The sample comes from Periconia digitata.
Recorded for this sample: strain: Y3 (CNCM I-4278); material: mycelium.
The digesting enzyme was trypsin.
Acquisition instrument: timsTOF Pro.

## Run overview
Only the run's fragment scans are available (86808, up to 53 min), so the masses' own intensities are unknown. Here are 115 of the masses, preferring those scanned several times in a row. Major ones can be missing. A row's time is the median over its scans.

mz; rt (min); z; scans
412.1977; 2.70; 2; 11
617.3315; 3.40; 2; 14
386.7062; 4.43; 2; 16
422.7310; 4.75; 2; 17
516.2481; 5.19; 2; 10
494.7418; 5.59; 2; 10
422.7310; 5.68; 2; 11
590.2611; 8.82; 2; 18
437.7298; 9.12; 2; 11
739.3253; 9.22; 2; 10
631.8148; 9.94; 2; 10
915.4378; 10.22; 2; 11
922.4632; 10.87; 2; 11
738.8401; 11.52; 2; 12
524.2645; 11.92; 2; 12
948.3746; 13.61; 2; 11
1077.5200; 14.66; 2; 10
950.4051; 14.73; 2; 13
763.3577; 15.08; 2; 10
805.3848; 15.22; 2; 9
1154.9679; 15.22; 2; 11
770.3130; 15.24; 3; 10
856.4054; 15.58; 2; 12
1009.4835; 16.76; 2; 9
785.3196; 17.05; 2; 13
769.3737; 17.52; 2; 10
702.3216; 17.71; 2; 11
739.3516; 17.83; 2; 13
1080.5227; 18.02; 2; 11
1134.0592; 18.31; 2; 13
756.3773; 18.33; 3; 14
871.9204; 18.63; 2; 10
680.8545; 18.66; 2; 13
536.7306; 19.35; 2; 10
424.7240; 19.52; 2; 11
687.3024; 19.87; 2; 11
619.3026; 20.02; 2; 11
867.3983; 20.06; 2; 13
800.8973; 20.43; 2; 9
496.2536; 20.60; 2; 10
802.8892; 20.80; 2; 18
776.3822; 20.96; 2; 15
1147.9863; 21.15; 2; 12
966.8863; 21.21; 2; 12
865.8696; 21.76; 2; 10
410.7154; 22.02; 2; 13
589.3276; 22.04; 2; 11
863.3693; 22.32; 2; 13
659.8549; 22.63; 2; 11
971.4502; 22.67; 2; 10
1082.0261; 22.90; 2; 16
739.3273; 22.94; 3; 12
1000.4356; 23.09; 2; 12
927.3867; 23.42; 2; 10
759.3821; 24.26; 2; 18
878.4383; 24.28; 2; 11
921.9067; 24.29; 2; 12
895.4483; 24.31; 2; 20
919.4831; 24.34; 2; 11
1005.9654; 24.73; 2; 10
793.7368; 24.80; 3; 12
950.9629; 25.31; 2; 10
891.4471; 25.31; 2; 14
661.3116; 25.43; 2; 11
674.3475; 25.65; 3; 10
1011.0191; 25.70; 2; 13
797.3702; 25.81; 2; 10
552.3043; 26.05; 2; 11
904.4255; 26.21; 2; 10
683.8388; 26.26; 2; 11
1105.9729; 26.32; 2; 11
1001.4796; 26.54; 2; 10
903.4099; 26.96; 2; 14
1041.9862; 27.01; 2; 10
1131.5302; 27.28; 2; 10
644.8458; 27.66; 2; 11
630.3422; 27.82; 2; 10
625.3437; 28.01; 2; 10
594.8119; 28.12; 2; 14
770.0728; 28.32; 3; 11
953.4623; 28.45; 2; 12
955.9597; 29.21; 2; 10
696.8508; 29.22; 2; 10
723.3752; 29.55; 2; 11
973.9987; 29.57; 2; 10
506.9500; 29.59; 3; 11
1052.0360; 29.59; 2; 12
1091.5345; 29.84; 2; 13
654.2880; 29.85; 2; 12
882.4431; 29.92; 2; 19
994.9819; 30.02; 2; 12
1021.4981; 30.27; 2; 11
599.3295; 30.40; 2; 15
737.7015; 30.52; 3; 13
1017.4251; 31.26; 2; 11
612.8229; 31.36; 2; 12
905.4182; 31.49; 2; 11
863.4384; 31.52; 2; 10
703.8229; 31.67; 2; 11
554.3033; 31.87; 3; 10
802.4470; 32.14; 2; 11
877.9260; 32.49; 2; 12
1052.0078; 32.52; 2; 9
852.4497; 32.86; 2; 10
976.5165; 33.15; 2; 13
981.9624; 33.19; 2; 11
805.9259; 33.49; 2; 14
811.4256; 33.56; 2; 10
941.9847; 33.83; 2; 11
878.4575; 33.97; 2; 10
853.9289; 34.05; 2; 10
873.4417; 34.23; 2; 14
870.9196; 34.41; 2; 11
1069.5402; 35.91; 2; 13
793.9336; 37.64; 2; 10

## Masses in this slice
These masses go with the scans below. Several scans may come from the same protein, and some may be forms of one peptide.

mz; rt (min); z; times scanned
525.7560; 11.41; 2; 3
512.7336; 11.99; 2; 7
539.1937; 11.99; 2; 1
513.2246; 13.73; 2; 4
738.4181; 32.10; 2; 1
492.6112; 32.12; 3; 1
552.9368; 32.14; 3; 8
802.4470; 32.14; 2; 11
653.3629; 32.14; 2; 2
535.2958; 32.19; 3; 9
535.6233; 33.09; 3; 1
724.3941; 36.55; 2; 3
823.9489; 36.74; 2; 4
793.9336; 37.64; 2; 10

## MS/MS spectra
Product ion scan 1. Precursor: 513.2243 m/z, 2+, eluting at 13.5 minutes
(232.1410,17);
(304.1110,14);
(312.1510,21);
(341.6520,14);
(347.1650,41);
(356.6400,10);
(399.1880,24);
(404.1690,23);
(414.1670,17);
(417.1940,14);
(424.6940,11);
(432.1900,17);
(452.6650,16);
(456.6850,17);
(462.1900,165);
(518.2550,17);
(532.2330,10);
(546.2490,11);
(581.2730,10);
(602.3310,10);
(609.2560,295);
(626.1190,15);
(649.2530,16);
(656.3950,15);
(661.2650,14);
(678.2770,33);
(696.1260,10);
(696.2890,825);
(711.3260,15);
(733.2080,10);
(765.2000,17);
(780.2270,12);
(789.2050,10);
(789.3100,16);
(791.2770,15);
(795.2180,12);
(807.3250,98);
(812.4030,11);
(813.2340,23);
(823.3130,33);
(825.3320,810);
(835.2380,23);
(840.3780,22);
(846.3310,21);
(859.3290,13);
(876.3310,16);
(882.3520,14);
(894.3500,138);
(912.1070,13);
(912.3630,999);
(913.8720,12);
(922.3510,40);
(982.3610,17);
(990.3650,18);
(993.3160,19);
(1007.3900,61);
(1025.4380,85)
Sequences that fit:
1) LSESFDN[Deamidated]GR (high, 98%)
Annotation:
(232.1410,17) = y2;
(304.1110,14) = internal SES;
(312.1510,21) = b3-H2O;
(341.6520,14) = unknown;
(347.1650,41) = y3;
(356.6400,10) = unknown;
(399.1880,24) = b4-H2O;
(404.1690,23) = unknown;
(414.1670,17) = unknown;
(417.1940,14) = b4;
(424.6940,11) = unknown;
(432.1900,17) = unknown;
(452.6650,16) = unknown;
(456.6850,17) = y8 2+;
(462.1900,165) = y4;
(518.2550,17) = unknown;
(532.2330,10) = unknown;
(546.2490,11) = b5-H2O;
(581.2730,10) = unknown;
(602.3310,10) = unknown;
(609.2560,295) = y5;
(626.1190,15) = unknown;
(649.2530,16) = unknown;
(656.3950,15) = unknown;
(661.2650,14) = unknown;
(678.2770,33) = y6-H2O;
(696.1260,10) = unknown;
(696.2890,825) = y6;
(711.3260,15) = unknown;
(733.2080,10) = unknown;
(765.2000,17) = unknown;
(780.2270,12) = unknown;
(789.2050,10) = unknown;
(789.3100,16) = unknown;
(791.2770,15) = unknown;
(795.2180,12) = unknown;
(807.3250,98) = y7-H2O;
(812.4030,11) = unknown;
(813.2340,23) = unknown;
(823.3130,33) = unknown;
(825.3320,810) = y7;
(835.2380,23) = unknown;
(840.3780,22) = unknown;
(846.3310,21) = unknown;
(859.3290,13) = unknown;
(876.3310,16) = unknown;
(882.3520,14) = unknown;
(894.3500,138) = y8-H2O;
(912.1070,13) = unknown;
(912.3630,999) = y8;
(913.8720,12) = unknown;
(922.3510,40) = unknown;
(982.3610,17) = unknown;
(990.3650,18) = unknown;
(993.3160,19) = unknown;
(1007.3900,61) = unknown;
(1025.4380,85) = unknown

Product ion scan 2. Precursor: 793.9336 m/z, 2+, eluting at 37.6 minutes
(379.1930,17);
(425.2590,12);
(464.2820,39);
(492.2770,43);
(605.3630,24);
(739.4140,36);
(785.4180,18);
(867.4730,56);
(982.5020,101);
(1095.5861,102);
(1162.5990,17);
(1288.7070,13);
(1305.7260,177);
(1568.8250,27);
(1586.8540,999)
Sequences that fit:
1) [Gln->pyro-Glu]-QGLPILDQSNLLHR (high, 99%)
Annotation:
(379.1930,17) = b4;
(425.2590,12) = y3;
(464.2820,39) = a5;
(492.2770,43) = b5;
(605.3630,24) = b6;
(739.4140,36) = y6;
(785.4180,18) = precursor-NH3 2+;
(867.4730,56) = y7;
(982.5020,101) = y8;
(1095.5861,102) = y9;
(1162.5990,17) = b11;
(1288.7070,13) = y11-NH3;
(1305.7260,177) = y11;
(1568.8250,27) = unknown;
(1586.8540,999) = precursor

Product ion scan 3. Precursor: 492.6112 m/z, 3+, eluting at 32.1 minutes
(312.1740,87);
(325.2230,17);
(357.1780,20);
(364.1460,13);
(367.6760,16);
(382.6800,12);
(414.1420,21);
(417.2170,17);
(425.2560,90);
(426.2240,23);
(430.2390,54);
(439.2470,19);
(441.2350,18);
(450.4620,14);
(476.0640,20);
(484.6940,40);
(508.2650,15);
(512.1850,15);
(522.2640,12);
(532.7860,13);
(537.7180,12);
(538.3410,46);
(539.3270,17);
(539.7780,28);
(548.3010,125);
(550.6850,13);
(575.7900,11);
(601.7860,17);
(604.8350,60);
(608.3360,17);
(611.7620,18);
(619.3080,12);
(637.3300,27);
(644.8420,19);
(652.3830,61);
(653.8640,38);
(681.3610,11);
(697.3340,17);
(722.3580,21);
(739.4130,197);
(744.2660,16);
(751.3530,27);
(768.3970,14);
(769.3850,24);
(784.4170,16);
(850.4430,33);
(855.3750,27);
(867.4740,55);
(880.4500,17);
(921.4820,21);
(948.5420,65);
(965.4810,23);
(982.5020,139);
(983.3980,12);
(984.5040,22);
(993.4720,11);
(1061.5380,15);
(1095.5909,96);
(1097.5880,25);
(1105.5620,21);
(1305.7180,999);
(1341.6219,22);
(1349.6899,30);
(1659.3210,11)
Compared with scan 2, this peptide measures about 111.04 Da lighter. Shared peaks include scan 2's y3, y6, y7, y8, y9 and y11.
Sequences that fit:
1) GLPILDQSNLLHR (high, 99%)
Annotation:
(312.1740,87) = y2;
(325.2230,17) = unknown;
(357.1780,20) = unknown;
(364.1460,13) = unknown;
(367.6760,16) = unknown;
(382.6800,12) = unknown;
(414.1420,21) = unknown;
(417.2170,17) = unknown;
(425.2560,90) = y3;
(426.2240,23) = unknown;
(430.2390,54) = unknown;
(439.2470,19) = unknown;
(441.2350,18) = unknown;
(450.4620,14) = unknown;
(476.0640,20) = unknown;
(484.6940,40) = unknown;
(508.2650,15) = unknown;
(512.1850,15) = unknown;
(522.2640,12) = unknown;
(532.7860,13) = unknown;
(537.7180,12) = unknown;
(538.3410,46) = y4;
(539.3270,17) = unknown;
(539.7780,28) = y9-NH3 2+;
(548.3010,125) = y9 2+;
(550.6850,13) = unknown;
(575.7900,11) = unknown;
(601.7860,17) = unknown;
(604.8350,60) = y10 2+;
(608.3360,17) = unknown;
(611.7620,18) = unknown;
(619.3080,12) = unknown;
(637.3300,27) = unknown;
(644.8420,19) = y11-NH3 2+;
(652.3830,61) = y5;
(653.8640,38) = unknown;
(681.3610,11) = unknown;
(697.3340,17) = unknown;
(722.3580,21) = unknown;
(739.4130,197) = y6;
(744.2660,16) = unknown;
(751.3530,27) = unknown;
(768.3970,14) = unknown;
(769.3850,24) = unknown;
(784.4170,16) = unknown;
(850.4430,33) = y7-NH3;
(855.3750,27) = unknown;
(867.4740,55) = y7;
(880.4500,17) = unknown;
(921.4820,21) = unknown;
(948.5420,65) = unknown;
(965.4810,23) = y8-NH3;
(982.5020,139) = y8;
(983.3980,12) = unknown;
(984.5040,22) = unknown;
(993.4720,11) = unknown;
(1061.5380,15) = unknown;
(1095.5909,96) = y9;
(1097.5880,25) = unknown;
(1105.5620,21) = unknown;
(1305.7180,999) = y11;
(1341.6219,22) = unknown;
(1349.6899,30) = unknown;
(1659.3210,11) = unknown

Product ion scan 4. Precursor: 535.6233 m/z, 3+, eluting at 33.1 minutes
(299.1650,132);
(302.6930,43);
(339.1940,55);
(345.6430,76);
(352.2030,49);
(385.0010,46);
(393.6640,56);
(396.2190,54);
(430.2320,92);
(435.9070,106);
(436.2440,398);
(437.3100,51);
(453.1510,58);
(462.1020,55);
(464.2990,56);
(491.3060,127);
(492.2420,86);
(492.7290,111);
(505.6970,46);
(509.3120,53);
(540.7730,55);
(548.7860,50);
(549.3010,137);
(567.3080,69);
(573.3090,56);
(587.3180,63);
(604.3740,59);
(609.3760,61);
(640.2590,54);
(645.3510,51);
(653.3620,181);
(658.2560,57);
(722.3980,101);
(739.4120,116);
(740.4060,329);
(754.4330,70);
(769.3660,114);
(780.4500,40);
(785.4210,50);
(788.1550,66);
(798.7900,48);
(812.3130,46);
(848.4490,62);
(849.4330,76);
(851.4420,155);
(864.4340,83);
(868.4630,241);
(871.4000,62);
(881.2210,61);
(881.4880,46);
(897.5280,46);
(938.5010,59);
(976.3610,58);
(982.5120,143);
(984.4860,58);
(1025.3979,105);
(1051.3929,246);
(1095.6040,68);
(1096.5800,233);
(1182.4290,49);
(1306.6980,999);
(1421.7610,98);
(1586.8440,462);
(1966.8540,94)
Sequences that fit:
1) QGLPILDQSN[Deamidated]LLHR (medium, 75%)
Annotation:
(299.1650,132) = b3;
(302.6930,43) = unknown;
(339.1940,55) = unknown;
(345.6430,76) = unknown;
(352.2030,49) = unknown;
(385.0010,46) = unknown;
(393.6640,56) = unknown;
(396.2190,54) = b4;
(430.2320,92) = unknown;
(435.9070,106) = unknown;
(436.2440,398) = unknown;
(437.3100,51) = internal LPIL;
(453.1510,58) = unknown;
(462.1020,55) = unknown;
(464.2990,56) = unknown;
(491.3060,127) = b5-H2O;
(492.2420,86) = y8 2+;
(492.7290,111) = unknown;
(505.6970,46) = unknown;
(509.3120,53) = b5;
(540.7730,55) = unknown;
(548.7860,50) = y9 2+;
(549.3010,137) = unknown;
(567.3080,69) = internal PILDQ;
(573.3090,56) = unknown;
(587.3180,63) = unknown;
(604.3740,59) = b6-H2O;
(609.3760,61) = unknown;
(640.2590,54) = unknown;
(645.3510,51) = y11-NH3 2+;
(653.3620,181) = y5;
(658.2560,57) = unknown;
(722.3980,101) = y6-H2O;
(739.4120,116) = unknown;
(740.4060,329) = y6;
(754.4330,70) = unknown;
(769.3660,114) = unknown;
(780.4500,40) = unknown;
(785.4210,50) = unknown;
(788.1550,66) = unknown;
(798.7900,48) = unknown;
(812.3130,46) = unknown;
(848.4490,62) = b8-NH3;
(849.4330,76) = unknown;
(851.4420,155) = y7-NH3;
(864.4340,83) = unknown;
(868.4630,241) = y7;
(871.4000,62) = unknown;
(881.2210,61) = unknown;
(881.4880,46) = unknown;
(897.5280,46) = unknown;
(938.5010,59) = unknown;
(976.3610,58) = unknown;
(982.5120,143) = unknown;
(984.4860,58) = unknown;
(1025.3979,105) = unknown;
(1051.3929,246) = unknown;
(1095.6040,68) = unknown;
(1096.5800,233) = y9;
(1182.4290,49) = unknown;
(1306.6980,999) = y11;
(1421.7610,98) = unknown;
(1586.8440,462) = unknown;
(1966.8540,94) = unknown

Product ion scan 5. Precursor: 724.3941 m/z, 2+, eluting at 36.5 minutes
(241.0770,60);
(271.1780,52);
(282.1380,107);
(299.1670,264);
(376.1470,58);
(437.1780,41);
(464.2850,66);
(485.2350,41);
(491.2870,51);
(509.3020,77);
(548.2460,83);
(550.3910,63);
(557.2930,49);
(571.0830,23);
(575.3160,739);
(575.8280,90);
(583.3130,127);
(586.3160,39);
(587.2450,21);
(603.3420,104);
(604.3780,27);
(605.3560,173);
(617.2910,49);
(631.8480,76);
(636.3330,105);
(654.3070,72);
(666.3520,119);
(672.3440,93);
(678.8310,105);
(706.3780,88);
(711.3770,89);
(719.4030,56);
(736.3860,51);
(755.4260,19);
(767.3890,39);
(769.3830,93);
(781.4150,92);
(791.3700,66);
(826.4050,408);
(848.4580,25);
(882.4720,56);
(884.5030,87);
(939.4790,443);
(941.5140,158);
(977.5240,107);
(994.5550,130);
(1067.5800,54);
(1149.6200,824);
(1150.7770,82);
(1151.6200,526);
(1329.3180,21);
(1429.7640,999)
Sequences that fit:
1) QGLPILDQSNLLH (high, 99%)
Annotation:
(241.0770,60) = unknown;
(271.1780,52) = a3;
(282.1380,107) = b3-NH3;
(299.1670,264) = b3;
(376.1470,58) = unknown;
(437.1780,41) = unknown;
(464.2850,66) = unknown;
(485.2350,41) = unknown;
(491.2870,51) = b5-H2O;
(509.3020,77) = b5;
(548.2460,83) = unknown;
(550.3910,63) = unknown;
(557.2930,49) = unknown;
(571.0830,23) = unknown;
(575.3160,739) = y10 2+;
(575.8280,90) = unknown;
(583.3130,127) = y5;
(586.3160,39) = unknown;
(587.2450,21) = unknown;
(603.3420,104) = unknown;
(604.3780,27) = b6-H2O;
(605.3560,173) = b6-NH3;
(617.2910,49) = unknown;
(631.8480,76) = y11 2+;
(636.3330,105) = unknown;
(654.3070,72) = unknown;
(666.3520,119) = unknown;
(672.3440,93) = unknown;
(678.8310,105) = unknown;
(706.3780,88) = unknown;
(711.3770,89) = y6;
(719.4030,56) = b7-H2O;
(736.3860,51) = unknown;
(755.4260,19) = unknown;
(767.3890,39) = unknown;
(769.3830,93) = unknown;
(781.4150,92) = unknown;
(791.3700,66) = unknown;
(826.4050,408) = y7;
(848.4580,25) = b8-NH3;
(882.4720,56) = unknown;
(884.5030,87) = unknown;
(939.4790,443) = y8;
(941.5140,158) = unknown;
(977.5240,107) = unknown;
(994.5550,130) = unknown;
(1067.5800,54) = unknown;
(1149.6200,824) = y10;
(1150.7770,82) = unknown;
(1151.6200,526) = unknown;
(1329.3180,21) = unknown;
(1429.7640,999) = unknown

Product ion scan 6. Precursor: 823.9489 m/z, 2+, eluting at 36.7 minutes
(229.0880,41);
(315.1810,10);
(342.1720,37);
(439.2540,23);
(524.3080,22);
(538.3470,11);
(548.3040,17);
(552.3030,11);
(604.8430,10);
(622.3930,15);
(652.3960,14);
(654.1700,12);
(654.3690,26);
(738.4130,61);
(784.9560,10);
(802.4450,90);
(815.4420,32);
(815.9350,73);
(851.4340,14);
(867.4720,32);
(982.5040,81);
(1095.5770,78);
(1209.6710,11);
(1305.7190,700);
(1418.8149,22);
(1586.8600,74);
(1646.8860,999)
Against scan 2, the neutral mass is about 60.03 Da heavier. Recurring here: scan 2's y7, y8, y9 and y11. Moved by the same mass: scan 2's b5 to 552.3030.
Sequences that fit:
1) [Carbamyl]-QGLPILDQSNLLHR (fairly high, 90%)
Annotation:
(229.0880,41) = unknown;
(315.1810,10) = unknown;
(342.1720,37) = b3;
(439.2540,23) = internal PILD;
(524.3080,22) = unknown;
(538.3470,11) = y4;
(548.3040,17) = y9 2+;
(552.3030,11) = b5;
(604.8430,10) = y10 2+;
(622.3930,15) = unknown;
(652.3960,14) = y5;
(654.1700,12) = unknown;
(654.3690,26) = unknown;
(738.4130,61) = y13 2+;
(784.9560,10) = unknown;
(802.4450,90) = unknown;
(815.4420,32) = precursor-NH3 2+;
(815.9350,73) = unknown;
(851.4340,14) = unknown;
(867.4720,32) = y7;
(982.5040,81) = y8;
(1095.5770,78) = y9;
(1209.6710,11) = unknown;
(1305.7190,700) = y11;
(1418.8149,22) = y12;
(1586.8600,74) = unknown;
(1646.8860,999) = precursor

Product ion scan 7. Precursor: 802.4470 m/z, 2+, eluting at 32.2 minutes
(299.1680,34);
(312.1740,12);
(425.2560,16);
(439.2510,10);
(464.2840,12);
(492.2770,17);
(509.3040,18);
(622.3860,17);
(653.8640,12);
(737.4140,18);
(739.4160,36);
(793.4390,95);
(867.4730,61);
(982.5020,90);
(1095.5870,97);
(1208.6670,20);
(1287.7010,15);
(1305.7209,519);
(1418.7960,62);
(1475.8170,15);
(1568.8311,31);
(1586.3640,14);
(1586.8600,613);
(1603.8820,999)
Against scan 2, this peptide measures about 17.03 Da heavier. Recurring here: scan 2's y3, y6, y7, y8, y9 and y11. Shifted by that mass: scan 2's b5 to 509.3040, b6 to 622.3860.
Sequences that fit:
1) QGLPILDQSNLLHR (high, 99%)
Annotation:
(299.1680,34) = b3;
(312.1740,12) = y2;
(425.2560,16) = y3;
(439.2510,10) = internal PILD;
(464.2840,12) = unknown;
(492.2770,17) = b5-NH3;
(509.3040,18) = b5;
(622.3860,17) = b6;
(653.8640,12) = unknown;
(737.4140,18) = b7;
(739.4160,36) = y6;
(793.4390,95) = precursor-H2O 2+;
(867.4730,61) = y7;
(982.5020,90) = y8;
(1095.5870,97) = y9;
(1208.6670,20) = y10;
(1287.7010,15) = y11-H2O;
(1305.7209,519) = y11;
(1418.7960,62) = y12;
(1475.8170,15) = y13;
(1568.8311,31) = unknown;
(1586.3640,14) = unknown;
(1586.8600,613) = unknown;
(1603.8820,999) = precursor

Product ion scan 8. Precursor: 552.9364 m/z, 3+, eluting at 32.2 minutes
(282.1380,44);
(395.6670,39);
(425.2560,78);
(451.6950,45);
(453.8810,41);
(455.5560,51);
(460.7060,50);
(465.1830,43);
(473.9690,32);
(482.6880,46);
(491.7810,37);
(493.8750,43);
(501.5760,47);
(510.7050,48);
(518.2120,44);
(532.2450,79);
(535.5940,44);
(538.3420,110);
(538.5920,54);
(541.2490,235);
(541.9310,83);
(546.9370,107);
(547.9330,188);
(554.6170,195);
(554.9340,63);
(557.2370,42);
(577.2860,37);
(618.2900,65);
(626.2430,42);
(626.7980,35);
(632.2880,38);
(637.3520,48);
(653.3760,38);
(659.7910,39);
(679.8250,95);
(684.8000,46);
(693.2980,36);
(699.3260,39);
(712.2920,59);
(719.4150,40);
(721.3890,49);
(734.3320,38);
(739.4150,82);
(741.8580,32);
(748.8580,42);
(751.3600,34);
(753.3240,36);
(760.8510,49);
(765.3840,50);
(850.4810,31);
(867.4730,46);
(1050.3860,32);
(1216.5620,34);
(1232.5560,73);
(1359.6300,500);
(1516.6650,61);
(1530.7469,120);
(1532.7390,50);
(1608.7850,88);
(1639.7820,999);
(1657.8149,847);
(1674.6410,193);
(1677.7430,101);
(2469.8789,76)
Sequences that fit:
1) QGLPILDQSNLLHR plus an iron(III) ion in place of three protons (+52.911 Da), site not determined (low, 40%)
Annotation:
(282.1380,44) = unknown;
(395.6670,39) = unknown;
(425.2560,78) = y3;
(451.6950,45) = unknown;
(453.8810,41) = unknown;
(455.5560,51) = unknown;
(460.7060,50) = unknown;
(465.1830,43) = unknown;
(473.9690,32) = unknown;
(482.6880,46) = unknown;
(491.7810,37) = unknown;
(493.8750,43) = unknown;
(501.5760,47) = unknown;
(510.7050,48) = unknown;
(518.2120,44) = y8 2+;
(532.2450,79) = unknown;
(535.5940,44) = unknown;
(538.3420,110) = y4;
(538.5920,54) = unknown;
(541.2490,235) = unknown;
(541.9310,83) = unknown;
(546.9370,107) = precursor-H2O 3+;
(547.9330,188) = unknown;
(554.6170,195) = unknown;
(554.9340,63) = unknown;
(557.2370,42) = unknown;
(577.2860,37) = unknown;
(618.2900,65) = unknown;
(626.2430,42) = unknown;
(626.7980,35) = unknown;
(632.2880,38) = unknown;
(637.3520,48) = unknown;
(653.3760,38) = unknown;
(659.7910,39) = unknown;
(679.8250,95) = y11 2+;
(684.8000,46) = unknown;
(693.2980,36) = unknown;
(699.3260,39) = unknown;
(712.2920,59) = unknown;
(719.4150,40) = unknown;
(721.3890,49) = unknown;
(734.3320,38) = unknown;
(739.4150,82) = y6;
(741.8580,32) = b13 2+;
(748.8580,42) = unknown;
(751.3600,34) = unknown;
(753.3240,36) = unknown;
(760.8510,49) = unknown;
(765.3840,50) = unknown;
(850.4810,31) = unknown;
(867.4730,46) = y7;
(1050.3860,32) = unknown;
(1216.5620,34) = unknown;
(1232.5560,73) = b11;
(1359.6300,500) = unknown;
(1516.6650,61) = unknown;
(1530.7469,120) = unknown;
(1532.7390,50) = unknown;
(1608.7850,88) = unknown;
(1639.7820,999) = unknown;
(1657.8149,847) = unknown;
(1674.6410,193) = unknown;
(1677.7430,101) = unknown;
(2469.8789,76) = unknown

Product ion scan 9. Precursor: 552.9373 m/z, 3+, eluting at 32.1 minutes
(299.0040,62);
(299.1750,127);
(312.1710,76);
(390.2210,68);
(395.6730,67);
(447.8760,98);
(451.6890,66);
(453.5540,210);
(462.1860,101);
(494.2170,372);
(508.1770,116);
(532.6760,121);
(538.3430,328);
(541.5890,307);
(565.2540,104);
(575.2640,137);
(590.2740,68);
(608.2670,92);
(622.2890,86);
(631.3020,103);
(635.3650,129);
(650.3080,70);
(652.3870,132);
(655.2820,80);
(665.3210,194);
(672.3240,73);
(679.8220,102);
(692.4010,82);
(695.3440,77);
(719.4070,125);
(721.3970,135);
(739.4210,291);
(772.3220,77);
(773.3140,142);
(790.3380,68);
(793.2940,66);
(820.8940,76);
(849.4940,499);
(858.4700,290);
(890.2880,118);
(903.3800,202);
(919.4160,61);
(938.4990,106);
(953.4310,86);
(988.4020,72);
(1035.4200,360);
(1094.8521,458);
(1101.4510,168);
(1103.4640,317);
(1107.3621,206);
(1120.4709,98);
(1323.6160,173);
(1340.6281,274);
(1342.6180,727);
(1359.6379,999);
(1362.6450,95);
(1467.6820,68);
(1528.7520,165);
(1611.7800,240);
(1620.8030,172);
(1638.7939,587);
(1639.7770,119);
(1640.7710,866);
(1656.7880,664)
Compared with scan 7, the neutral mass is about 52.91 Da heavier. Recurring here: that scan's b3 and y6. Moved by the same mass: scan 7's b7 to 790.3380, y8 to 1035.4200, y13 to 1528.7520.
Sequences that fit:
1) QGLPILDQSNLLHR + an iron(III) ion in place of three protons (+52.911 Da) (site open) (fairly high, 90%)
Annotation:
(299.0040,62) = unknown;
(299.1750,127) = b3;
(312.1710,76) = unknown;
(390.2210,68) = unknown;
(395.6730,67) = unknown;
(447.8760,98) = unknown;
(451.6890,66) = unknown;
(453.5540,210) = y11 3+;
(462.1860,101) = unknown;
(494.2170,372) = unknown;
(508.1770,116) = unknown;
(532.6760,121) = unknown;
(538.3430,328) = y4;
(541.5890,307) = unknown;
(565.2540,104) = unknown;
(575.2640,137) = unknown;
(590.2740,68) = unknown;
(608.2670,92) = unknown;
(622.2890,86) = y10-H2O 2+;
(631.3020,103) = y10 2+;
(635.3650,129) = y5-NH3;
(650.3080,70) = unknown;
(652.3870,132) = y5;
(655.2820,80) = unknown;
(665.3210,194) = unknown;
(672.3240,73) = unknown;
(679.8220,102) = y11 2+;
(692.4010,82) = unknown;
(695.3440,77) = unknown;
(719.4070,125) = unknown;
(721.3970,135) = y6-H2O;
(739.4210,291) = y6;
(772.3220,77) = b7-H2O;
(773.3140,142) = b7-NH3;
(790.3380,68) = b7;
(793.2940,66) = unknown;
(820.8940,76) = unknown;
(849.4940,499) = unknown;
(858.4700,290) = unknown;
(890.2880,118) = unknown;
(903.3800,202) = unknown;
(919.4160,61) = unknown;
(938.4990,106) = unknown;
(953.4310,86) = unknown;
(988.4020,72) = b9-NH3;
(1035.4200,360) = y8;
(1094.8521,458) = unknown;
(1101.4510,168) = b10-H2O;
(1103.4640,317) = unknown;
(1107.3621,206) = unknown;
(1120.4709,98) = unknown;
(1323.6160,173) = unknown;
(1340.6281,274) = y11-H2O;
(1342.6180,727) = unknown;
(1359.6379,999) = unknown;
(1362.6450,95) = unknown;
(1467.6820,68) = unknown;
(1528.7520,165) = y13;
(1611.7800,240) = unknown;
(1620.8030,172) = unknown;
(1638.7939,587) = unknown;
(1639.7770,119) = unknown;
(1640.7710,866) = unknown;
(1656.7880,664) = unknown

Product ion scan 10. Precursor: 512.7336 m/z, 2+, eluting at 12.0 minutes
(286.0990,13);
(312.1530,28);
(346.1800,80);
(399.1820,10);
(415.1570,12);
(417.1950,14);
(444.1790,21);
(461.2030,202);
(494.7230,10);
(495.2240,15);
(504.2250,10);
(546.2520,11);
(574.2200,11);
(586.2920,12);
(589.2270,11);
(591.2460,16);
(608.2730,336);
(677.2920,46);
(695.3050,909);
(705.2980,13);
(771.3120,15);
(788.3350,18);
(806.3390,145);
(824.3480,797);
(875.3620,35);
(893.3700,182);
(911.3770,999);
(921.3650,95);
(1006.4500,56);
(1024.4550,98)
Compared with scan 1, this peptide measures about 0.98 Da lighter. Shared peaks include scan 1's b4. Moved by the same mass: scan 1's y3 to 346.1800, y4 to 461.2030, y5 to 608.2730, y6 to 695.3050, y7 to 824.3480.
Sequences that fit:
1) LSESFDNGR (high, 99%)
Annotation:
(286.0990,13) = unknown;
(312.1530,28) = b3-H2O;
(346.1800,80) = y3;
(399.1820,10) = b4-H2O;
(415.1570,12) = unknown;
(417.1950,14) = b4;
(444.1790,21) = y4-NH3;
(461.2030,202) = y4;
(494.7230,10) = unknown;
(495.2240,15) = unknown;
(504.2250,10) = precursor-NH3 2+;
(546.2520,11) = b5-H2O;
(574.2200,11) = unknown;
(586.2920,12) = unknown;
(589.2270,11) = unknown;
(591.2460,16) = y5-NH3;
(608.2730,336) = y5;
(677.2920,46) = y6-H2O;
(695.3050,909) = y6;
(705.2980,13) = unknown;
(771.3120,15) = unknown;
(788.3350,18) = unknown;
(806.3390,145) = y7-H2O;
(824.3480,797) = y7;
(875.3620,35) = unknown;
(893.3700,182) = y8-H2O;
(911.3770,999) = y8;
(921.3650,95) = unknown;
(1006.4500,56) = unknown;
(1024.4550,98) = precursor

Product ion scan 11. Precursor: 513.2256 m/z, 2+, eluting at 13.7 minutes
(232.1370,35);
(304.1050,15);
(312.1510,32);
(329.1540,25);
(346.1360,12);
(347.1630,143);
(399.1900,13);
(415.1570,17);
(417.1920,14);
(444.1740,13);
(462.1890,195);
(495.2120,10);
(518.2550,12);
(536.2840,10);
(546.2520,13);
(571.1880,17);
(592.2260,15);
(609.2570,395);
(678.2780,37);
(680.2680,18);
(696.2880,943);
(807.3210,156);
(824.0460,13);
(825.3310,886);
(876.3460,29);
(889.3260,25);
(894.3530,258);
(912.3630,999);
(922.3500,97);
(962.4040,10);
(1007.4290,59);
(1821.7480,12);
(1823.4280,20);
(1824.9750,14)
Same precursor as scan 1 and at about the same time. Recurring here: scan 1's b4, y2, y3, y4, y5, y6, y7 and y8.
Sequences that fit:
1) LSESFDN[Deamidated]GR (high, 98%)
Annotation:
(232.1370,35) = y2;
(304.1050,15) = unknown;
(312.1510,32) = b3-H2O;
(329.1540,25) = y3-H2O;
(346.1360,12) = unknown;
(347.1630,143) = y3;
(399.1900,13) = b4-H2O;
(415.1570,17) = unknown;
(417.1920,14) = b4;
(444.1740,13) = y4-H2O;
(462.1890,195) = y4;
(495.2120,10) = unknown;
(518.2550,12) = unknown;
(536.2840,10) = unknown;
(546.2520,13) = b5-H2O;
(571.1880,17) = unknown;
(592.2260,15) = y5-NH3;
(609.2570,395) = y5;
(678.2780,37) = y6-H2O;
(680.2680,18) = unknown;
(696.2880,943) = y6;
(807.3210,156) = y7-H2O;
(824.0460,13) = unknown;
(825.3310,886) = y7;
(876.3460,29) = unknown;
(889.3260,25) = unknown;
(894.3530,258) = y8-H2O;
(912.3630,999) = y8;
(922.3500,97) = unknown;
(962.4040,10) = unknown;
(1007.4290,59) = unknown;
(1821.7480,12) = unknown;
(1823.4280,20) = unknown;
(1824.9750,14) = unknown

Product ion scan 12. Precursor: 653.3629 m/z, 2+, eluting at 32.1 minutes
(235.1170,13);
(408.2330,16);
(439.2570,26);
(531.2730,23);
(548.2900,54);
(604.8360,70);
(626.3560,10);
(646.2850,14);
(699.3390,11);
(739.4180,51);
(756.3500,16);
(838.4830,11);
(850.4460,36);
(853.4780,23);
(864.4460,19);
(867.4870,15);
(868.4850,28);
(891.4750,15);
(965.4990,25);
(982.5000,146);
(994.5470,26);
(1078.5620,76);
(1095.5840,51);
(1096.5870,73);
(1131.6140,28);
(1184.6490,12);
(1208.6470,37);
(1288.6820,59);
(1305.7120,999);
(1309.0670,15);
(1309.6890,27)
Against scan 3, the neutral mass is about 170.10 Da lighter. Recurring here: scan 3's y6, y7, y8, y9, y9 2+ and y10 2+.
Sequences that fit:
1) PILDQSNLLHR (high, 99%)
Annotation:
(235.1170,13) = unknown;
(408.2330,16) = y3-NH3;
(439.2570,26) = b4;
(531.2730,23) = unknown;
(548.2900,54) = y9 2+;
(604.8360,70) = y10 2+;
(626.3560,10) = unknown;
(646.2850,14) = unknown;
(699.3390,11) = unknown;
(739.4180,51) = y6;
(756.3500,16) = unknown;
(838.4830,11) = unknown;
(850.4460,36) = y7-NH3;
(853.4780,23) = unknown;
(864.4460,19) = b8-NH3;
(867.4870,15) = y7;
(868.4850,28) = unknown;
(891.4750,15) = unknown;
(965.4990,25) = unknown;
(982.5000,146) = y8;
(994.5470,26) = b9;
(1078.5620,76) = y9-NH3;
(1095.5840,51) = y9;
(1096.5870,73) = unknown;
(1131.6140,28) = b10;
(1184.6490,12) = unknown;
(1208.6470,37) = y10;
(1288.6820,59) = unknown;
(1305.7120,999) = precursor;
(1309.0670,15) = unknown;
(1309.6890,27) = unknown

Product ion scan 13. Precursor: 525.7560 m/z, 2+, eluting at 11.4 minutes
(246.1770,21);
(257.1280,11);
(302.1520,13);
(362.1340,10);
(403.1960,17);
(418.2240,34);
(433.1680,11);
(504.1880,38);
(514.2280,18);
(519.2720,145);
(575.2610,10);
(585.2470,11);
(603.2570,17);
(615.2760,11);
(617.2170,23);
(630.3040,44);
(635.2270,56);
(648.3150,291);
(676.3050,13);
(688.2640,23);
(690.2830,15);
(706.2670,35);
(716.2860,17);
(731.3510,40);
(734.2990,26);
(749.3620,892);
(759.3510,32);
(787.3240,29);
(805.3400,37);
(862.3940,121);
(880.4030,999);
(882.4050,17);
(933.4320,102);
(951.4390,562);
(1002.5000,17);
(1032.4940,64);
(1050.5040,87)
Sequences that fit:
1) VAMTETGDVK (high, 99%)
Annotation:
(246.1770,21) = y2;
(257.1280,11) = unknown;
(302.1520,13) = b3;
(362.1340,10) = internal MTE;
(403.1960,17) = b4;
(418.2240,34) = y4;
(433.1680,11) = unknown;
(504.1880,38) = unknown;
(514.2280,18) = b5-H2O;
(519.2720,145) = y5;
(575.2610,10) = unknown;
(585.2470,11) = unknown;
(603.2570,17) = unknown;
(615.2760,11) = b6-H2O;
(617.2170,23) = unknown;
(630.3040,44) = y6-H2O;
(635.2270,56) = unknown;
(648.3150,291) = y6;
(676.3050,13) = unknown;
(688.2640,23) = unknown;
(690.2830,15) = unknown;
(706.2670,35) = unknown;
(716.2860,17) = unknown;
(731.3510,40) = y7-H2O;
(734.2990,26) = unknown;
(749.3620,892) = y7;
(759.3510,32) = unknown;
(787.3240,29) = b8-H2O;
(805.3400,37) = b8;
(862.3940,121) = y8-H2O;
(880.4030,999) = y8;
(882.4050,17) = unknown;
(933.4320,102) = y9-H2O;
(951.4390,562) = y9;
(1002.5000,17) = unknown;
(1032.4940,64) = unknown;
(1050.5040,87) = precursor

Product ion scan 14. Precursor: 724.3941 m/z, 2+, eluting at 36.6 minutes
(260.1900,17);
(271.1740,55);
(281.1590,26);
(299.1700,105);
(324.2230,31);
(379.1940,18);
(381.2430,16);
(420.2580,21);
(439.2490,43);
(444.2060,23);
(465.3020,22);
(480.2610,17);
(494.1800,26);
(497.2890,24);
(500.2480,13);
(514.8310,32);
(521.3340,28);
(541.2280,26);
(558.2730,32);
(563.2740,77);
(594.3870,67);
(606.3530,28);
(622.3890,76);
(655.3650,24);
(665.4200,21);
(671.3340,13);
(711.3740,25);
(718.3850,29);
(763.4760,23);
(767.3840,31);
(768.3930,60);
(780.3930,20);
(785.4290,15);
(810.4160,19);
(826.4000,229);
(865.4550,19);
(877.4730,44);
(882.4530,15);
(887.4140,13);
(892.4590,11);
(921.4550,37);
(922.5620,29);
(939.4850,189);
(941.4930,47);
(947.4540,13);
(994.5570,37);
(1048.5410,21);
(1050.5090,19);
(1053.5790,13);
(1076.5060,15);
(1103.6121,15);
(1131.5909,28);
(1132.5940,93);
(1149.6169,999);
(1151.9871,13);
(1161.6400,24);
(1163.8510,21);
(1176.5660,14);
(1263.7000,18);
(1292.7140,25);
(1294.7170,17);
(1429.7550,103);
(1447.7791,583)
The same precursor as scan 5 and at about the same time. The peaks in common include scan 5's b3, y6, y7, y8 and y10.
Sequences that fit:
1) QGLPILDQSNLLH (fairly high, 90%)
Annotation:
(260.1900,17) = unknown;
(271.1740,55) = a3;
(281.1590,26) = b3-H2O;
(299.1700,105) = b3;
(324.2230,31) = unknown;
(379.1940,18) = b4-NH3;
(381.2430,16) = unknown;
(420.2580,21) = unknown;
(439.2490,43) = unknown;
(444.2060,23) = internal LDQS;
(465.3020,22) = unknown;
(480.2610,17) = unknown;
(494.1800,26) = unknown;
(497.2890,24) = unknown;
(500.2480,13) = unknown;
(514.8310,32) = unknown;
(521.3340,28) = unknown;
(541.2280,26) = unknown;
(558.2730,32) = unknown;
(563.2740,77) = unknown;
(594.3870,67) = unknown;
(606.3530,28) = unknown;
(622.3890,76) = b6;
(655.3650,24) = unknown;
(665.4200,21) = unknown;
(671.3340,13) = unknown;
(711.3740,25) = y6;
(718.3850,29) = unknown;
(763.4760,23) = unknown;
(767.3840,31) = unknown;
(768.3930,60) = unknown;
(780.3930,20) = unknown;
(785.4290,15) = unknown;
(810.4160,19) = unknown;
(826.4000,229) = y7;
(865.4550,19) = unknown;
(877.4730,44) = unknown;
(882.4530,15) = unknown;
(887.4140,13) = unknown;
(892.4590,11) = unknown;
(921.4550,37) = unknown;
(922.5620,29) = unknown;
(939.4850,189) = y8;
(941.4930,47) = unknown;
(947.4540,13) = unknown;
(994.5570,37) = unknown;
(1048.5410,21) = b10-H2O;
(1050.5090,19) = unknown;
(1053.5790,13) = unknown;
(1076.5060,15) = unknown;
(1103.6121,15) = unknown;
(1131.5909,28) = unknown;
(1132.5940,93) = y10-NH3;
(1149.6169,999) = y10;
(1151.9871,13) = unknown;
(1161.6400,24) = unknown;
(1163.8510,21) = unknown;
(1176.5660,14) = unknown;
(1263.7000,18) = unknown;
(1292.7140,25) = b12;
(1294.7170,17) = unknown;
(1429.7550,103) = unknown;
(1447.7791,583) = precursor

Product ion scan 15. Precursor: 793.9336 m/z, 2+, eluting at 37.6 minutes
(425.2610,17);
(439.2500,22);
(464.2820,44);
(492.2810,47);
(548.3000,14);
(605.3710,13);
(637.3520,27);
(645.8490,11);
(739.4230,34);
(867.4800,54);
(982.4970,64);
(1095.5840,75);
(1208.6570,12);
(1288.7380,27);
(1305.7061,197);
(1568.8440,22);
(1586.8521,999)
Same precursor as scan 2 and at about the same time. Shared peaks include that scan's b5, b6, y3, y6, y7, y8, y9 and y11.
Sequences that fit:
1) [Gln->pyro-Glu]-QGLPILDQSNLLHR (high, 99%)
Annotation:
(425.2610,17) = y3;
(439.2500,22) = unknown;
(464.2820,44) = unknown;
(492.2810,47) = b5;
(548.3000,14) = y9 2+;
(605.3710,13) = b6;
(637.3520,27) = unknown;
(645.8490,11) = unknown;
(739.4230,34) = y6;
(867.4800,54) = y7;
(982.4970,64) = y8;
(1095.5840,75) = y9;
(1208.6570,12) = y10;
(1288.7380,27) = unknown;
(1305.7061,197) = y11;
(1568.8440,22) = unknown;
(1586.8521,999) = precursor

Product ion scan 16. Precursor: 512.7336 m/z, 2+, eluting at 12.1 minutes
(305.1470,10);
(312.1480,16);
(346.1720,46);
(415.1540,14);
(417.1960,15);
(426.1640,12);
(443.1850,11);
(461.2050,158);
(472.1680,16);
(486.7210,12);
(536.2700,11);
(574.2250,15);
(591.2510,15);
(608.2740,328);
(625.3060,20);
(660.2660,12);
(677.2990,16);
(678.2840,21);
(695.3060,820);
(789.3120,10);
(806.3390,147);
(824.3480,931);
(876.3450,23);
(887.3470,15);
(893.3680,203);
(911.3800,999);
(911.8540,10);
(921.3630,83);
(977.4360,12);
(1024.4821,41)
Same precursor as scan 10 and at about the same time. Recurring here: that scan's b4, y4, y5, y6, y7 and y8.
Sequences that fit:
1) LSESFDNGR (high, 99%)
Annotation:
(305.1470,10) = unknown;
(312.1480,16) = unknown;
(346.1720,46) = unknown;
(415.1540,14) = unknown;
(417.1960,15) = b4;
(426.1640,12) = unknown;
(443.1850,11) = unknown;
(461.2050,158) = y4;
(472.1680,16) = unknown;
(486.7210,12) = unknown;
(536.2700,11) = unknown;
(574.2250,15) = unknown;
(591.2510,15) = y5-NH3;
(608.2740,328) = y5;
(625.3060,20) = unknown;
(660.2660,12) = unknown;
(677.2990,16) = y6-H2O;
(678.2840,21) = y6-NH3;
(695.3060,820) = y6;
(789.3120,10) = unknown;
(806.3390,147) = y7-H2O;
(824.3480,931) = y7;
(876.3450,23) = unknown;
(887.3470,15) = unknown;
(893.3680,203) = y8-H2O;
(911.3800,999) = y8;
(911.8540,10) = unknown;
(921.3630,83) = unknown;
(977.4360,12) = unknown;
(1024.4821,41) = unknown

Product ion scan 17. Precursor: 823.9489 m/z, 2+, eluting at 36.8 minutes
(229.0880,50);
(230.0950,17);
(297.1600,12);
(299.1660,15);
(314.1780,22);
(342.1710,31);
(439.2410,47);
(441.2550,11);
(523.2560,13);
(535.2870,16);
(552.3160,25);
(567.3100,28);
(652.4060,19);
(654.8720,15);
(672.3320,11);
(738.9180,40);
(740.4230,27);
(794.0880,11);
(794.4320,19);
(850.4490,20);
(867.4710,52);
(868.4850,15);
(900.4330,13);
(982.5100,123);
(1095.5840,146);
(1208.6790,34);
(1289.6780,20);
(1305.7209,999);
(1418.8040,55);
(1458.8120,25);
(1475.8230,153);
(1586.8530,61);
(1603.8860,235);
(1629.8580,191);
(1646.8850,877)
The same precursor as scan 6 and at about the same time. Shared peaks include that scan's b3, b5, y7, y8, y9, y11 and y12.
Sequences that fit:
1) [Carbamyl]-QGLPILDQSNLLHR (fairly high, 85%)
Annotation:
(229.0880,50) = b2;
(230.0950,17) = unknown;
(297.1600,12) = unknown;
(299.1660,15) = unknown;
(314.1780,22) = a3;
(342.1710,31) = b3;
(439.2410,47) = unknown;
(441.2550,11) = unknown;
(523.2560,13) = unknown;
(535.2870,16) = b5-NH3;
(552.3160,25) = b5;
(567.3100,28) = internal PILDQ;
(652.4060,19) = unknown;
(654.8720,15) = unknown;
(672.3320,11) = unknown;
(738.9180,40) = unknown;
(740.4230,27) = unknown;
(794.0880,11) = unknown;
(794.4320,19) = unknown;
(850.4490,20) = y7-NH3;
(867.4710,52) = y7;
(868.4850,15) = unknown;
(900.4330,13) = unknown;
(982.5100,123) = y8;
(1095.5840,146) = y9;
(1208.6790,34) = y10;
(1289.6780,20) = unknown;
(1305.7209,999) = y11;
(1418.8040,55) = y12;
(1458.8120,25) = y13-NH3;
(1475.8230,153) = y13;
(1586.8530,61) = unknown;
(1603.8860,235) = unknown;
(1629.8580,191) = unknown;
(1646.8850,877) = precursor

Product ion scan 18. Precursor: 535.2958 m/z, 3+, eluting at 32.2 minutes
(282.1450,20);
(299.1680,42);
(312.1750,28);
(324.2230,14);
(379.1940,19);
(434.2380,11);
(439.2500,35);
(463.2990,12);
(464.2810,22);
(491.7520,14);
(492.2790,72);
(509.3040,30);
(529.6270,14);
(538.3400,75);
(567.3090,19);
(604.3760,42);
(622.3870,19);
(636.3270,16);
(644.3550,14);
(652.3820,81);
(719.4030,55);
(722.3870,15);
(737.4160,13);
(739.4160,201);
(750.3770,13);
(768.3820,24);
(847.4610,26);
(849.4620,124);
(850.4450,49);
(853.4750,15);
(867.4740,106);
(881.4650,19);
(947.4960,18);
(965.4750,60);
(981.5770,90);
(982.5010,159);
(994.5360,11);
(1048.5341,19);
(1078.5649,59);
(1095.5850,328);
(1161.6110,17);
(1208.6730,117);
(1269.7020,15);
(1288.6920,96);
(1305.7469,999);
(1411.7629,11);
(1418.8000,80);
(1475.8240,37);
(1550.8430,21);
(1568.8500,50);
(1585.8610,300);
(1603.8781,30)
Same neutral mass as scan 7, at another charge and at about the same time. Recurring here: scan 7's y2, y6, y7, y8, y9, y10, y12 and y13.
Sequences that fit:
1) QGLPILDQSNLLHR (high, 99%)
Annotation:
(282.1450,20) = b3-NH3;
(299.1680,42) = b3;
(312.1750,28) = y2;
(324.2230,14) = internal LPI;
(379.1940,19) = b4-NH3;
(434.2380,11) = y7 2+;
(439.2500,35) = internal PILD;
(463.2990,12) = unknown;
(464.2810,22) = unknown;
(491.7520,14) = y8 2+;
(492.2790,72) = b5-NH3;
(509.3040,30) = b5;
(529.6270,14) = precursor-NH3 3+;
(538.3400,75) = y4;
(567.3090,19) = internal PILDQ;
(604.3760,42) = b6-H2O;
(622.3870,19) = b6;
(636.3270,16) = unknown;
(644.3550,14) = y11-H2O 2+;
(652.3820,81) = y5;
(719.4030,55) = b7-H2O;
(722.3870,15) = y6-NH3;
(737.4160,13) = b7;
(739.4160,201) = y6;
(750.3770,13) = unknown;
(768.3820,24) = unknown;
(847.4610,26) = b8-H2O;
(849.4620,124) = y7-H2O;
(850.4450,49) = y7-NH3;
(853.4750,15) = unknown;
(867.4740,106) = y7;
(881.4650,19) = unknown;
(947.4960,18) = unknown;
(965.4750,60) = y8-NH3;
(981.5770,90) = unknown;
(982.5010,159) = y8;
(994.5360,11) = unknown;
(1048.5341,19) = b10-H2O;
(1078.5649,59) = y9-NH3;
(1095.5850,328) = y9;
(1161.6110,17) = b11-H2O;
(1208.6730,117) = y10;
(1269.7020,15) = unknown;
(1288.6920,96) = y11-NH3;
(1305.7469,999) = unknown;
(1411.7629,11) = b13-H2O;
(1418.8000,80) = y12;
(1475.8240,37) = y13;
(1550.8430,21) = unknown;
(1568.8500,50) = unknown;
(1585.8610,300) = unknown;
(1603.8781,30) = precursor

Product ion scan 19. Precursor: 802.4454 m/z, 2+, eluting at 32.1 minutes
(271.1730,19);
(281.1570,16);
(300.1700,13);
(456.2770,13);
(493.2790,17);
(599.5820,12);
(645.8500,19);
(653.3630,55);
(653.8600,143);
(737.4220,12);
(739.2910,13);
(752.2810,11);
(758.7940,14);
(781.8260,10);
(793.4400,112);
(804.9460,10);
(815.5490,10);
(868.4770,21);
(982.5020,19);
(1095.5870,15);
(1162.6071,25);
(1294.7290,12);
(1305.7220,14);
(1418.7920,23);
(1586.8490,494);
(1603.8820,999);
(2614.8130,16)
The same precursor as scan 7 and at about the same time. The peaks in common include that scan's b7, y8, y9, y11 and y12.
Sequences that fit:
1) QGLPILDQSNLLHR (fairly high, 90%)
Annotation:
(271.1730,19) = a3;
(281.1570,16) = b3-H2O;
(300.1700,13) = unknown;
(456.2770,13) = unknown;
(493.2790,17) = unknown;
(599.5820,12) = unknown;
(645.8500,19) = unknown;
(653.3630,55) = y11 2+;
(653.8600,143) = unknown;
(737.4220,12) = b7;
(739.2910,13) = unknown;
(752.2810,11) = unknown;
(758.7940,14) = unknown;
(781.8260,10) = unknown;
(793.4400,112) = precursor-H2O 2+;
(804.9460,10) = unknown;
(815.5490,10) = unknown;
(868.4770,21) = unknown;
(982.5020,19) = y8;
(1095.5870,15) = y9;
(1162.6071,25) = b11-NH3;
(1294.7290,12) = unknown;
(1305.7220,14) = y11;
(1418.7920,23) = y12;
(1586.8490,494) = unknown;
(1603.8820,999) = precursor;
(2614.8130,16) = unknown

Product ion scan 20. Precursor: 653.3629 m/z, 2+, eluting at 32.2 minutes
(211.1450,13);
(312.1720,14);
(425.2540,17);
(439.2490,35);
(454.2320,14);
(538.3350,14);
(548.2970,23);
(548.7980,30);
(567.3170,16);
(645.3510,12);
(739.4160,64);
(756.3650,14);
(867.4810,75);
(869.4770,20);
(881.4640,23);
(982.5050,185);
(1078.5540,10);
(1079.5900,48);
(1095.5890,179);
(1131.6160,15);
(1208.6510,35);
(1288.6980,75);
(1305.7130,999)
The same precursor as scan 12 and at about the same time. Shared peaks include scan 12's b4, b10, y6, y7, y8, y9, y9 2+ and y10.
Sequences that fit:
1) PILDQSNLLHR (high, 99%)
Annotation:
(211.1450,13) = b2;
(312.1720,14) = y2;
(425.2540,17) = y3;
(439.2490,35) = b4;
(454.2320,14) = unknown;
(538.3350,14) = unknown;
(548.2970,23) = y9 2+;
(548.7980,30) = y9 2+ isotope;
(567.3170,16) = b5;
(645.3510,12) = unknown;
(739.4160,64) = y6;
(756.3650,14) = unknown;
(867.4810,75) = y7;
(869.4770,20) = unknown;
(881.4640,23) = b8;
(982.5050,185) = y8;
(1078.5540,10) = y9-NH3;
(1079.5900,48) = unknown;
(1095.5890,179) = y9;
(1131.6160,15) = b10;
(1208.6510,35) = y10;
(1288.6980,75) = unknown;
(1305.7130,999) = unknown

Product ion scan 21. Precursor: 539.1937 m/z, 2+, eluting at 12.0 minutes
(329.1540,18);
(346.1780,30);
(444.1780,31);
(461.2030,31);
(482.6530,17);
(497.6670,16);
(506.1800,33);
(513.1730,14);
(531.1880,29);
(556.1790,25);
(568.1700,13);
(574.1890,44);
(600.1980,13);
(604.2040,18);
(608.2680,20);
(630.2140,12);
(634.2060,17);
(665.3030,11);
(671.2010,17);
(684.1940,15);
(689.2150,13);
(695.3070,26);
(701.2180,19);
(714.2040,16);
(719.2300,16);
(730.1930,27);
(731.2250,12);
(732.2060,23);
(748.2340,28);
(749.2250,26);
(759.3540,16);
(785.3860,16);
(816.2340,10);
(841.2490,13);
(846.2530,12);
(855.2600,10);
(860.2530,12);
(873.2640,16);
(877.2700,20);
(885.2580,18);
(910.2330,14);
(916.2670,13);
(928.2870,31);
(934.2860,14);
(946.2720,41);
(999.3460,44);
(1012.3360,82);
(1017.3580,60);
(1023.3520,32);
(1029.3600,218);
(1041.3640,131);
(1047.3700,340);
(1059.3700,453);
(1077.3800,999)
Sequences that fit:
1) LSESFDNGR and an iron(III) ion in place of three protons (+52.911 Da), position not fixed by the fragments (low, 40%)
Annotation:
(329.1540,18) = y3-NH3;
(346.1780,30) = y3;
(444.1780,31) = y4-NH3;
(461.2030,31) = y4;
(482.6530,17) = y8 2+;
(497.6670,16) = unknown;
(506.1800,33) = unknown;
(513.1730,14) = unknown;
(531.1880,29) = unknown;
(556.1790,25) = unknown;
(568.1700,13) = unknown;
(574.1890,44) = unknown;
(600.1980,13) = unknown;
(604.2040,18) = unknown;
(608.2680,20) = y5;
(630.2140,12) = unknown;
(634.2060,17) = unknown;
(665.3030,11) = unknown;
(671.2010,17) = unknown;
(684.1940,15) = unknown;
(689.2150,13) = unknown;
(695.3070,26) = y6;
(701.2180,19) = unknown;
(714.2040,16) = b6-H2O;
(719.2300,16) = unknown;
(730.1930,27) = unknown;
(731.2250,12) = unknown;
(732.2060,23) = b6;
(748.2340,28) = unknown;
(749.2250,26) = unknown;
(759.3540,16) = unknown;
(785.3860,16) = unknown;
(816.2340,10) = unknown;
(841.2490,13) = unknown;
(846.2530,12) = b7;
(855.2600,10) = unknown;
(860.2530,12) = y7-NH3;
(873.2640,16) = unknown;
(877.2700,20) = y7;
(885.2580,18) = b8-H2O;
(910.2330,14) = unknown;
(916.2670,13) = unknown;
(928.2870,31) = unknown;
(934.2860,14) = unknown;
(946.2720,41) = y8-H2O;
(999.3460,44) = unknown;
(1012.3360,82) = unknown;
(1017.3580,60) = unknown;
(1023.3520,32) = unknown;
(1029.3600,218) = unknown;
(1041.3640,131) = unknown;
(1047.3700,340) = unknown;
(1059.3700,453) = unknown;
(1077.3800,999) = precursor

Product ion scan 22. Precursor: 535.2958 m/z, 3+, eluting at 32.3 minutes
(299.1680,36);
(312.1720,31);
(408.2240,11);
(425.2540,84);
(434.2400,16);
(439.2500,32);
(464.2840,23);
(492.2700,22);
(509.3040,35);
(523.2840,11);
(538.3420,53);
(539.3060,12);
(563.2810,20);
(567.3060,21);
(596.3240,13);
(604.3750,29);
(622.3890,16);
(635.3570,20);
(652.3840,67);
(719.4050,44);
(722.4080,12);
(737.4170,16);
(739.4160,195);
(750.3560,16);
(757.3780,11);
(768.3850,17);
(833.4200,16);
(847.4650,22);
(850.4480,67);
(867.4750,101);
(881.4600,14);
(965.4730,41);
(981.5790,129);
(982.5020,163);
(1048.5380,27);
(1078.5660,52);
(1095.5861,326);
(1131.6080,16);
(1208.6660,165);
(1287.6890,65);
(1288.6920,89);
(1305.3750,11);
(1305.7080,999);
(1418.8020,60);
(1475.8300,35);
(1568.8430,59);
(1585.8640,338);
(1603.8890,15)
Same precursor as scan 18 and at about the same time. Shared peaks include scan 18's y6, y7, y7 2+, y8, y9, y10, y12 and y13.
Sequences that fit:
1) QGLPILDQSNLLHR (high, 99%)
Annotation:
(299.1680,36) = b3;
(312.1720,31) = y2;
(408.2240,11) = unknown;
(425.2540,84) = y3;
(434.2400,16) = y7 2+;
(439.2500,32) = internal PILD;
(464.2840,23) = unknown;
(492.2700,22) = unknown;
(509.3040,35) = b5;
(523.2840,11) = unknown;
(538.3420,53) = y4;
(539.3060,12) = unknown;
(563.2810,20) = unknown;
(567.3060,21) = internal PILDQ;
(596.3240,13) = y10-NH3 2+;
(604.3750,29) = b6-H2O;
(622.3890,16) = b6;
(635.3570,20) = y5-NH3;
(652.3840,67) = y5;
(719.4050,44) = b7-H2O;
(722.4080,12) = unknown;
(737.4170,16) = b7;
(739.4160,195) = y6;
(750.3560,16) = unknown;
(757.3780,11) = unknown;
(768.3850,17) = unknown;
(833.4200,16) = unknown;
(847.4650,22) = b8-H2O;
(850.4480,67) = y7-NH3;
(867.4750,101) = y7;
(881.4600,14) = unknown;
(965.4730,41) = y8-NH3;
(981.5790,129) = unknown;
(982.5020,163) = y8;
(1048.5380,27) = b10-H2O;
(1078.5660,52) = y9-NH3;
(1095.5861,326) = y9;
(1131.6080,16) = unknown;
(1208.6660,165) = y10;
(1287.6890,65) = unknown;
(1288.6920,89) = y11-NH3;
(1305.3750,11) = unknown;
(1305.7080,999) = y11;
(1418.8020,60) = y12;
(1475.8300,35) = y13;
(1568.8430,59) = unknown;
(1585.8640,338) = unknown;
(1603.8890,15) = precursor

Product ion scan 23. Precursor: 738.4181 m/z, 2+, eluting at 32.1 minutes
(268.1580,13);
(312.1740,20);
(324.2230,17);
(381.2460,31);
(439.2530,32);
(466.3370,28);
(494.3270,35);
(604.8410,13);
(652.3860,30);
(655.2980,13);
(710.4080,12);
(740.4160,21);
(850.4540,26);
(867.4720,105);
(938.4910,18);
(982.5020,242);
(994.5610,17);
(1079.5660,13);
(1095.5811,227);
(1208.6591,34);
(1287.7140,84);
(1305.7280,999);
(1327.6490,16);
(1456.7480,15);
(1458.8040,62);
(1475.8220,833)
The same neutral mass as scan 3, in a different charge state and at about the same time. Recurring here: scan 3's y2, y5, y7, y8, y9, y10 2+ and y11.
Sequences that fit:
1) GLPILDQSNLLHR (high, 99%)
Annotation:
(268.1580,13) = b3;
(312.1740,20) = y2;
(324.2230,17) = internal LPI;
(381.2460,31) = b4;
(439.2530,32) = internal PILD;
(466.3370,28) = a5;
(494.3270,35) = b5;
(604.8410,13) = y10 2+;
(652.3860,30) = y5;
(655.2980,13) = unknown;
(710.4080,12) = unknown;
(740.4160,21) = unknown;
(850.4540,26) = y7-NH3;
(867.4720,105) = y7;
(938.4910,18) = b9;
(982.5020,242) = y8;
(994.5610,17) = unknown;
(1079.5660,13) = unknown;
(1095.5811,227) = y9;
(1208.6591,34) = y10;
(1287.7140,84) = y11-H2O;
(1305.7280,999) = y11;
(1327.6490,16) = unknown;
(1456.7480,15) = unknown;
(1458.8040,62) = unknown;
(1475.8220,833) = precursor

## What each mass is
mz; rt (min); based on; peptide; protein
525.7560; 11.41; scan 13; VAMTETGDVK; Translation initiation factor 5A-like N-terminal domain-containing protein (A0A9W4UTE0)
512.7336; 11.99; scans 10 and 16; LSESFDNGR; Translation initiation factor 5A-like N-terminal domain-containing protein (A0A9W4UTE0)
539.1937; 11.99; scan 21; LSESFDNGR and an iron(III) ion in place of three protons (+52.911 Da), position not fixed by the fragments (only a guess); Translation initiation factor 5A-like N-terminal domain-containing protein (A0A9W4UTE0), if the peptide is right
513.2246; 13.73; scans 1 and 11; LSESFDN[Deamidated]GR; Translation initiation factor 5A-like N-terminal domain-containing protein (A0A9W4UTE0)
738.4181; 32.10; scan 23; GLPILDQSNLLHR; Translation initiation factor 5A-like N-terminal domain-containing protein (A0A9W4UTE0)
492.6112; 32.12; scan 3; GLPILDQSNLLHR; Translation initiation factor 5A-like N-terminal domain-containing protein (A0A9W4UTE0)
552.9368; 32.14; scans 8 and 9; QGLPILDQSNLLHR with an iron(III) ion in place of three protons (+52.911 Da) (unlocalised); Translation initiation factor 5A-like N-terminal domain-containing protein (A0A9W4UTE0)
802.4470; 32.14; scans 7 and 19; QGLPILDQSNLLHR; Translation initiation factor 5A-like N-terminal domain-containing protein (A0A9W4UTE0)
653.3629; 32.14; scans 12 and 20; PILDQSNLLHR; Translation initiation factor 5A-like N-terminal domain-containing protein (A0A9W4UTE0)
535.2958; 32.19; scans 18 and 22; QGLPILDQSNLLHR; Translation initiation factor 5A-like N-terminal domain-containing protein (A0A9W4UTE0)
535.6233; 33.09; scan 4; QGLPILDQSN[Deamidated]LLHR (uncertain); Translation initiation factor 5A-like N-terminal domain-containing protein (A0A9W4UTE0), if the peptide is right
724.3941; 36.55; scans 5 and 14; QGLPILDQSNLLH; Translation initiation factor 5A-like N-terminal domain-containing protein (A0A9W4UTE0)
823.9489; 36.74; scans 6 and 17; [Carbamyl]-QGLPILDQSNLLHR; Translation initiation factor 5A-like N-terminal domain-containing protein (A0A9W4UTE0)
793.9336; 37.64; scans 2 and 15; [Gln->pyro-Glu]-QGLPILDQSNLLHR; Translation initiation factor 5A-like N-terminal domain-containing protein (A0A9W4UTE0)

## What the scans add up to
- Scans 1, 2, 3, 5, 6, 7, 9, 10, 11, 12, 13, 14, 15, 16, 17, 18, 19, 20, 22 and 23: 6 peptides of Translation initiation factor 5A-like N-terminal domain-containing protein (PDIGIT_LOCUS13997, A0A9W4UTE0). These scans cover residues 460-492 of its 519 residues. Scans 4, 8 and 21 may belong here too.